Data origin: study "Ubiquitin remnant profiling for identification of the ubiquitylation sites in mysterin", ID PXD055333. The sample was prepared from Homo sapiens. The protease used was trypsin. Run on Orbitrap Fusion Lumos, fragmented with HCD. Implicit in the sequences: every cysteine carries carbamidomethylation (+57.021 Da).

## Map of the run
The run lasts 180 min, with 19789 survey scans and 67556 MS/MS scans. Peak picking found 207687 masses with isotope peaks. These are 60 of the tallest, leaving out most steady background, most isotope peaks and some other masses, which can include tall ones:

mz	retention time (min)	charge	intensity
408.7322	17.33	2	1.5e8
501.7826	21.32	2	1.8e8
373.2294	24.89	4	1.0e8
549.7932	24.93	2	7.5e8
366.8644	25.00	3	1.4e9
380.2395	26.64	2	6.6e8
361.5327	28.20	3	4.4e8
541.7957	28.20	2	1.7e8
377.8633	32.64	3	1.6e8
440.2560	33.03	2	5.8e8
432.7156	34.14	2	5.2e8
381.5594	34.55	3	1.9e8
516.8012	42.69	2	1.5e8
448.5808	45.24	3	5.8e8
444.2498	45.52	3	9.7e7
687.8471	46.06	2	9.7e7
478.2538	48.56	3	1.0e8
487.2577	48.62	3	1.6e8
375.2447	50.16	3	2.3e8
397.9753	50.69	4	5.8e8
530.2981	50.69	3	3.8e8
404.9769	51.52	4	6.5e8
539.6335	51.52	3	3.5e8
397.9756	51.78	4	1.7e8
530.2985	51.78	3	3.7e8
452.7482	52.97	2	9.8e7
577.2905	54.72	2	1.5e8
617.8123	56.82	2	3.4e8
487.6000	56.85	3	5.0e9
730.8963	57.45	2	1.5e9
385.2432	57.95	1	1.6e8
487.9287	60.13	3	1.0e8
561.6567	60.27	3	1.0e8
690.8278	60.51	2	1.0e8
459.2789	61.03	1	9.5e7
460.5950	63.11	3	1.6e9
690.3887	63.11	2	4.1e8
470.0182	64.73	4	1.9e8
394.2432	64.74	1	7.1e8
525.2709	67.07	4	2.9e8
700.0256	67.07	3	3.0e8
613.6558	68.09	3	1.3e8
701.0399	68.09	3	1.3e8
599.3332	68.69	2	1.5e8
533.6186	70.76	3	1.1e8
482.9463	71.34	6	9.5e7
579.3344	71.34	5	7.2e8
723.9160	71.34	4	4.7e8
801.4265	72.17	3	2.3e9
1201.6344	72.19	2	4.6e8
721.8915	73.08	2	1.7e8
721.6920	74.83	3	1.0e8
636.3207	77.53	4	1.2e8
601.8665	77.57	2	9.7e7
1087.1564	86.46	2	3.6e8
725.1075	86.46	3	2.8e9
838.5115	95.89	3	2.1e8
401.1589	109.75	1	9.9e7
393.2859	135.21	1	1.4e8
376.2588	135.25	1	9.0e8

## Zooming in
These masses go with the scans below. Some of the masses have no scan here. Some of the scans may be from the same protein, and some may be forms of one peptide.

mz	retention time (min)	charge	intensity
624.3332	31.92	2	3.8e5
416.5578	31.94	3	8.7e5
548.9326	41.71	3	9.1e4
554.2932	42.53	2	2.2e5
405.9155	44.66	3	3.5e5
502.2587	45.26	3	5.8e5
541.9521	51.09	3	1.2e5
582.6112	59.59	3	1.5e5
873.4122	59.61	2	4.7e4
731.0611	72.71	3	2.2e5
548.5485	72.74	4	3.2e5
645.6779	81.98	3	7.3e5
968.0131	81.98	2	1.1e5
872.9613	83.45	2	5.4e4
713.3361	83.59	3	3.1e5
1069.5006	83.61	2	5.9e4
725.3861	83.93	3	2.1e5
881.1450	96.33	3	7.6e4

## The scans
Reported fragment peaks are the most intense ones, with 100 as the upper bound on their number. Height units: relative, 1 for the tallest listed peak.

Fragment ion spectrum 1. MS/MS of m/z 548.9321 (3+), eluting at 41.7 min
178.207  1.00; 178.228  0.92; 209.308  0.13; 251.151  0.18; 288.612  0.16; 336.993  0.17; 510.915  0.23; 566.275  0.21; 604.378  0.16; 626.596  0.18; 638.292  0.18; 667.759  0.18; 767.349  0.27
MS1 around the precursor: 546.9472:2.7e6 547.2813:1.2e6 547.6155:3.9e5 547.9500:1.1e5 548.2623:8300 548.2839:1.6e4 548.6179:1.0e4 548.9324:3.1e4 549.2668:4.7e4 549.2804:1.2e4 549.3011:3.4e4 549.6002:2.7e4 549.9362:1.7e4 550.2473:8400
Possible sequences: {"HLQQEK(gg)ECLMSK": "90%"}
Peak assignments: 767.349 -> y6, 638.292 -> y5, 251.151 -> b2

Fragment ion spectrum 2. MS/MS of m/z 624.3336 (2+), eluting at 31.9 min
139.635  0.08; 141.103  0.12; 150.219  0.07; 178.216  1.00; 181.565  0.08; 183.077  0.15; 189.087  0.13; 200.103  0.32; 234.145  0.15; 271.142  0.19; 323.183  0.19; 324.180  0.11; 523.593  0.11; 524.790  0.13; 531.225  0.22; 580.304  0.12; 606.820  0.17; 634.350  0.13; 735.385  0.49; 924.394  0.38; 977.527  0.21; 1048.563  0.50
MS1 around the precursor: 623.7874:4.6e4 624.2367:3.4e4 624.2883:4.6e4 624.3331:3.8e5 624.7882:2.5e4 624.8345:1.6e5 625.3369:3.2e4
Possible sequences: {"AQAK(gg)TASELSK": "99%"}
Peak assignments: 1048.563 -> y9, 735.385 -> y7, 200.103 -> b2, 977.527 -> y8, 271.142 -> b3, 234.145 -> y2, 183.077 -> b2-NH3, 634.350 -> y6, 524.790 -> y9(2+), 580.304 -> y10-NH3(2+)

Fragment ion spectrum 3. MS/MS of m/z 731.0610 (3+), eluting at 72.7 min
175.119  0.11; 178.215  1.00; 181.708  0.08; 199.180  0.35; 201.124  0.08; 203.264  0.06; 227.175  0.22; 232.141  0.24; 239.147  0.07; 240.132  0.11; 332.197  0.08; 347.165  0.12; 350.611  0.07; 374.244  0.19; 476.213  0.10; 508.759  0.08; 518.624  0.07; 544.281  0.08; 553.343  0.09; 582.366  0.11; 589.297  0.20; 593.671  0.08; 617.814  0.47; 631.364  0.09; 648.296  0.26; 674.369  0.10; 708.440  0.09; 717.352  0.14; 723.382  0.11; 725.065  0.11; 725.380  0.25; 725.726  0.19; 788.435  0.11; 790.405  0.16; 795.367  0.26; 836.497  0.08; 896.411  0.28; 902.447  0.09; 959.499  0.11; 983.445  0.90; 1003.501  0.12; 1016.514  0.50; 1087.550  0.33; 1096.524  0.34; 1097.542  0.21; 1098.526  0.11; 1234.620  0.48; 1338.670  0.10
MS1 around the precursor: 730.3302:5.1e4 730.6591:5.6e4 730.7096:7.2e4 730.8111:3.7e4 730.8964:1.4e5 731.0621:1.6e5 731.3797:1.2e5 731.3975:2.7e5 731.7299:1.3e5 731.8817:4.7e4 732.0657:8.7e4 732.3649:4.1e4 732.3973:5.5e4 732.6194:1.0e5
Possible sequences: {"QKELLLQK(gg)LSTFEETNR": "99%"}
Peak assignments: 983.445 -> y8, 1096.524 -> y9, 896.411 -> y7, 795.367 -> y6, 648.296 -> y5, 725.380 -> p-NH3(3+), 790.405 -> y12(2+), 725.065 -> p-H2O(3+), 959.499 -> y15-NH3(2+), 175.119 -> y1, 240.132 -> b2-NH3, 1338.670 -> y10, 836.497 -> b7-NH3, 239.147 -> b2-H2O

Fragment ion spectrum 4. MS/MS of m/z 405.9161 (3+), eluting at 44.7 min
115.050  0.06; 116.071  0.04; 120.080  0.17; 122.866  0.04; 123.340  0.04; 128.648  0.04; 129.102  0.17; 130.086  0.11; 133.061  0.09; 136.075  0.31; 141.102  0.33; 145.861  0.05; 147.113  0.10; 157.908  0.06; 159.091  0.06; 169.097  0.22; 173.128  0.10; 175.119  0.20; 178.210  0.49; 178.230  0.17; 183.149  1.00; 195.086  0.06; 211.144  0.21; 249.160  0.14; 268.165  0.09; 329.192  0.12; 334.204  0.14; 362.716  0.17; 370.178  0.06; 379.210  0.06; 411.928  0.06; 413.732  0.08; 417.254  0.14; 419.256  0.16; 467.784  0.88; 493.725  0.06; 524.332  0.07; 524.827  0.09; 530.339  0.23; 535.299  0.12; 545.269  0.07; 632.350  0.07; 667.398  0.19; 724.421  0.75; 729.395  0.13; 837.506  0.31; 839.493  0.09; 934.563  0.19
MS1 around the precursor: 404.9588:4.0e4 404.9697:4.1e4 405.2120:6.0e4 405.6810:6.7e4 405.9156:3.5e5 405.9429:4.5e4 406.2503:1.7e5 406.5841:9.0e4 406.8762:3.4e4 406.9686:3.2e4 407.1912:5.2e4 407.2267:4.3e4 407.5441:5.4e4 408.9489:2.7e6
Possible sequences: {"APLPLGHIK(gg)R": "99%"}
Peak assignments: 183.149 -> int(PL-CO), 467.784 -> y7(2+), 724.421 -> y5, 141.102 -> a2, 837.506 -> y6, 530.339 -> y3, 169.097 -> b2, 211.144 -> int(PL), 175.119 -> y1, 667.398 -> y4, 934.563 -> y7, 362.716 -> y5(2+), 419.256 -> y6(2+), 417.254 -> y2, 334.204 -> y4(2+), 268.165 -> int(PLG), 524.332 -> y8(2+), 195.086 -> int(GH)

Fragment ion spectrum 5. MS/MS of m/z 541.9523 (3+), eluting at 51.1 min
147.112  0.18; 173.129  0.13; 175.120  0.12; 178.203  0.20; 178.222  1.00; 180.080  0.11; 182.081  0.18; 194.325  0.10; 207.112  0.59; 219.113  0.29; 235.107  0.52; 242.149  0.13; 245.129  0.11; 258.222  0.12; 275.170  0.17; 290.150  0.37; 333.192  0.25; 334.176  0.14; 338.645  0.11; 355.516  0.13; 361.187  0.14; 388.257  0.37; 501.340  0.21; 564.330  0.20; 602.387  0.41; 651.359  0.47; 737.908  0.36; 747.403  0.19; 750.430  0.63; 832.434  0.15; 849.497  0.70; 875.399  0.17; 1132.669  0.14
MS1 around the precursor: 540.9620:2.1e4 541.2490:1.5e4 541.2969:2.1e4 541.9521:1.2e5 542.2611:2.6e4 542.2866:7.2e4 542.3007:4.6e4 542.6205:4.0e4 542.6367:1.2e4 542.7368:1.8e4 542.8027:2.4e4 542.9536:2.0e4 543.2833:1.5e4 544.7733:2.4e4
Possible sequences: {"MKEEK(gg)DFTILQK": "70%", "MK(gg)EEKDFTILQK": "25%"}
Peak assignments under the best match: 602.387 -> y5, 388.257 -> y3, 737.908 -> y11-H2O(2+), 501.340 -> y4, 147.112 -> y1, 875.399 -> b6, 275.170 -> y2, 361.187 -> a3

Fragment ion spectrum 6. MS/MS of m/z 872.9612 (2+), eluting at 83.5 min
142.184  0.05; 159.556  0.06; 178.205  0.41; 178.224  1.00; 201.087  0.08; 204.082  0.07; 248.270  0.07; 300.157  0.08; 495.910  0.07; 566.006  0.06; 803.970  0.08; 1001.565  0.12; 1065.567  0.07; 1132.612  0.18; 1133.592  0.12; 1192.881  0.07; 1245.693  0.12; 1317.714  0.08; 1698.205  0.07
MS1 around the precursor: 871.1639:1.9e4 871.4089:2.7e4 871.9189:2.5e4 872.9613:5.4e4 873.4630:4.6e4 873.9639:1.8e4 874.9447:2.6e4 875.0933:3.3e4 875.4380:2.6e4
Possible sequences: {"AEVEAIMEQLK(gg)ELK": "75%", "AEVEAIMEQLKELK(gg)": "10%"}
Peak assignments under the best match: 1132.612 -> y8, 1001.565 -> y7, 1245.693 -> y9, 300.157 -> b3, 201.087 -> b2

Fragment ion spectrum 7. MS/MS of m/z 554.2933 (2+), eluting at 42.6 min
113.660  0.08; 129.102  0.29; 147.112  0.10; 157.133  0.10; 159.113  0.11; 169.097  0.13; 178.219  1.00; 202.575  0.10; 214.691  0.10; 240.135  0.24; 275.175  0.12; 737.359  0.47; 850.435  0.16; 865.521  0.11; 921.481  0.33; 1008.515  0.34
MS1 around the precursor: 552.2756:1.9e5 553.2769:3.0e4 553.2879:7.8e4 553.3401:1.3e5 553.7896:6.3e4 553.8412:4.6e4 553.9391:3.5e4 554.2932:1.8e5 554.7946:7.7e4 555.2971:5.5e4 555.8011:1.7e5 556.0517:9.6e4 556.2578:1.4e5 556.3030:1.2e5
Possible sequences: unknown

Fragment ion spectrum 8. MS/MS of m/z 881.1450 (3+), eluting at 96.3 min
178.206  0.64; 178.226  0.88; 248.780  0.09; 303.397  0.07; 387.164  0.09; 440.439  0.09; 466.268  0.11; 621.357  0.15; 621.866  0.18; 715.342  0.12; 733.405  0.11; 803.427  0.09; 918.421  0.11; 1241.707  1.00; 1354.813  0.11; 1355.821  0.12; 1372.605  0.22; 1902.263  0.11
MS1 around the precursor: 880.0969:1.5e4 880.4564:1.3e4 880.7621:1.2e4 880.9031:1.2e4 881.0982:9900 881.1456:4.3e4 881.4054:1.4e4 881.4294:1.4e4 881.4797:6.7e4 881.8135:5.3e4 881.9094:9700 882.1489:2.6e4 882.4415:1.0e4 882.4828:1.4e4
Possible sequences: {"QFQSQLADLQQLPDILK(gg)ITEAK": "35%", "QFQSQLADLQQLPDILKITEAK(gg)": "20%", "something else": "45%"}
Peak assignments under the best match: 1241.707 -> y10, 621.357 -> y10(2+), 715.342 -> b6-NH3, 1355.821 -> y11 iso1, 918.421 -> b8, 1354.813 -> y11, 733.405 -> y12-NH3(2+), 387.164 -> b3-NH3

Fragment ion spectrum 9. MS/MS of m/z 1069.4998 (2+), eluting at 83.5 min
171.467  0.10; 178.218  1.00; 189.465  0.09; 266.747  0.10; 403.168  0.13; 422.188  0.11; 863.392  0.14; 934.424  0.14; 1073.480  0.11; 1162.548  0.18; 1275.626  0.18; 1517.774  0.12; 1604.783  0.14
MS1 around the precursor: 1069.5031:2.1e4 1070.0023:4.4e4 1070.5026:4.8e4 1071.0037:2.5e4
Possible sequences: {"ECLMSK(gg)LVEAEMDGAAAAK": "90%"}
Peak assignments: 1275.626 -> b10, 1162.548 -> y12, 1604.783 -> y15, 934.424 -> y10, 863.392 -> b6, 403.168 -> b3, 1517.774 -> y14

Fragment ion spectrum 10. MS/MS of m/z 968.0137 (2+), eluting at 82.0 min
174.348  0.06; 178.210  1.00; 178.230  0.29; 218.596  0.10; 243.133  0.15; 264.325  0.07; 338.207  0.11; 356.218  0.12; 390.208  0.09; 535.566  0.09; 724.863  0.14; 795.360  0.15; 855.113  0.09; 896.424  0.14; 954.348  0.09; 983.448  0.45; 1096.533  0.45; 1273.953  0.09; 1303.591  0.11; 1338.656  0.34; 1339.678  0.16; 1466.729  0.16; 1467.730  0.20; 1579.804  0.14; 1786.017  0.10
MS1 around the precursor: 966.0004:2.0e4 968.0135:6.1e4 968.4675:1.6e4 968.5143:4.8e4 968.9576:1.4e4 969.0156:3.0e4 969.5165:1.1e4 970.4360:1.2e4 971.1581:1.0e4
Compared with scan 3, this peptide measures about 256.15 Da lighter. The peaks in common include scan 3's y6, y7, y8, y9 and y10.
Possible sequences: {"ELLLQK(gg)LSTFEETNR": "99%"}
Peak assignments: 1096.533 -> y9, 983.448 -> y8, 1338.656 -> y10, 1467.730 -> y11 iso1, 1466.729 -> y11, 795.360 -> y6, 243.133 -> b2, 724.863 -> y11-H2O(2+), 896.424 -> y7, 1579.804 -> y12, 356.218 -> b3, 338.207 -> b3-H2O, 390.208 -> y3

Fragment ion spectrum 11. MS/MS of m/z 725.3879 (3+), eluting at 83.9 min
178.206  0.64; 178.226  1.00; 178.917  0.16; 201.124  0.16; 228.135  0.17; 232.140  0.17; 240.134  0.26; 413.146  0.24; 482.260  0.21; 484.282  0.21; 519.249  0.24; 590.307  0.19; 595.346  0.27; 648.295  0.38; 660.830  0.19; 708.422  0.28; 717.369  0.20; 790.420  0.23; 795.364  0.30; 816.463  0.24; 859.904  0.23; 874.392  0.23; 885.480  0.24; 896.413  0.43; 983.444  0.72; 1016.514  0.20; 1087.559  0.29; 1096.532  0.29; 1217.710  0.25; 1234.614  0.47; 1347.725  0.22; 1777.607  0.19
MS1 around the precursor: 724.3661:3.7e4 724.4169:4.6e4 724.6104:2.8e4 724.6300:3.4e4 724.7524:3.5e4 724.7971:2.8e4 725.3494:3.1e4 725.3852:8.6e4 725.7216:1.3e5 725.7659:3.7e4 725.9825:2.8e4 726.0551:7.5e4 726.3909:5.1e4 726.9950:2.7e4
Relative to scan 3, the neutral mass is about 17.02 Da lighter. The peaks in common include that scan's y5, y6, y7, y8 and y9.
Possible sequences: {"(pyro)-QKELLLQK(gg)LSTFEETNR": "99%"}
Peak assignments: 983.444 -> y8, 896.413 -> y7, 648.295 -> y5, 795.364 -> y6, 1096.532 -> y9, 708.422 -> b6, 595.346 -> b5, 240.134 -> b2, 519.249 -> y4, 482.260 -> b4, 660.830 -> y10-H2O(2+), 201.124 -> int(LS)

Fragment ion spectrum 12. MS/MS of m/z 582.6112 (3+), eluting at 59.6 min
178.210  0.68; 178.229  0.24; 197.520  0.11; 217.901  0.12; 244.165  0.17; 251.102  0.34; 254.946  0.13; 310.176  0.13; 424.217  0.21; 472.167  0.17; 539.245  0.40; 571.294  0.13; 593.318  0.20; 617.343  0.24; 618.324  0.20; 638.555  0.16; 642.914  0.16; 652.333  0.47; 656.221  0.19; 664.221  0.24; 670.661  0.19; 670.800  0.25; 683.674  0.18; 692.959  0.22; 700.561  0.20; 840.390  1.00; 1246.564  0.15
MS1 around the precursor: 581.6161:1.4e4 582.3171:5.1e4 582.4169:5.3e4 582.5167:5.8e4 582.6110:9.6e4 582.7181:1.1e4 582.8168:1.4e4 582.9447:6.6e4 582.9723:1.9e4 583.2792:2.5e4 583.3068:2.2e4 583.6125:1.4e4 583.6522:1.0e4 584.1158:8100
Possible sequences: {"ASVK(gg)NYEGMIDNYK": "90%"}
Peak assignments: 840.390 -> y7, 652.333 -> y5, 539.245 -> y4, 424.217 -> y3, 1246.564 -> y10, 310.176 -> y2

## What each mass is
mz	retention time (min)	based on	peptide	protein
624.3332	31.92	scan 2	AQAK(gg)TASELSK	ODF2
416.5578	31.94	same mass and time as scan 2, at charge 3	AQAK(gg)TASELSK	ODF2
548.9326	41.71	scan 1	HLQQEK(gg)ECLMSK	ODF2
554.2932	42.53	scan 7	unlabelled	-
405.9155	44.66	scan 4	APLPLGHIK(gg)R	LTA4H
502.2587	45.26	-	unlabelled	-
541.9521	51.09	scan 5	MKEEK(gg)DFTILQK (site uncertain)	ODF2
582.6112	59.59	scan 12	ASVK(gg)NYEGMIDNYK	ODF2
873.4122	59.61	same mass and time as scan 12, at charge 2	ASVK(gg)NYEGMIDNYK	ODF2
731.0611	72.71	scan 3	QKELLLQK(gg)LSTFEETNR	ODF2
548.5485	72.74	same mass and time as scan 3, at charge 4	QKELLLQK(gg)LSTFEETNR	ODF2
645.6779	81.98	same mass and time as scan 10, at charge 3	ELLLQK(gg)LSTFEETNR	ODF2
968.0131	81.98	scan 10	ELLLQK(gg)LSTFEETNR	ODF2
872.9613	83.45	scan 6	AEVEAIMEQLK(gg)ELK (site uncertain)	ODF2
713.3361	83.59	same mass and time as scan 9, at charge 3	ECLMSK(gg)LVEAEMDGAAAAK	ODF2
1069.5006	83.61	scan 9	ECLMSK(gg)LVEAEMDGAAAAK	ODF2
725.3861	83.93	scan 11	(pyro)-QKELLLQK(gg)LSTFEETNR	ODF2
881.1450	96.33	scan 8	QFQSQLADLQQLPDILK(gg)ITEAK (only a guess)	ODF2, if the peptide is right

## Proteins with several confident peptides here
- Scans 1, 2, 3, 5, 6, 9, 10, 11 and 12: 8 peptides of Outer dense fiber protein 2 (ODF2, Q5BJF6). These scans cover residues 186-197, 199-223, 252-268, 330-340, 379-392 and 534-547 of its 829 residues. Scan 8 may belong here too.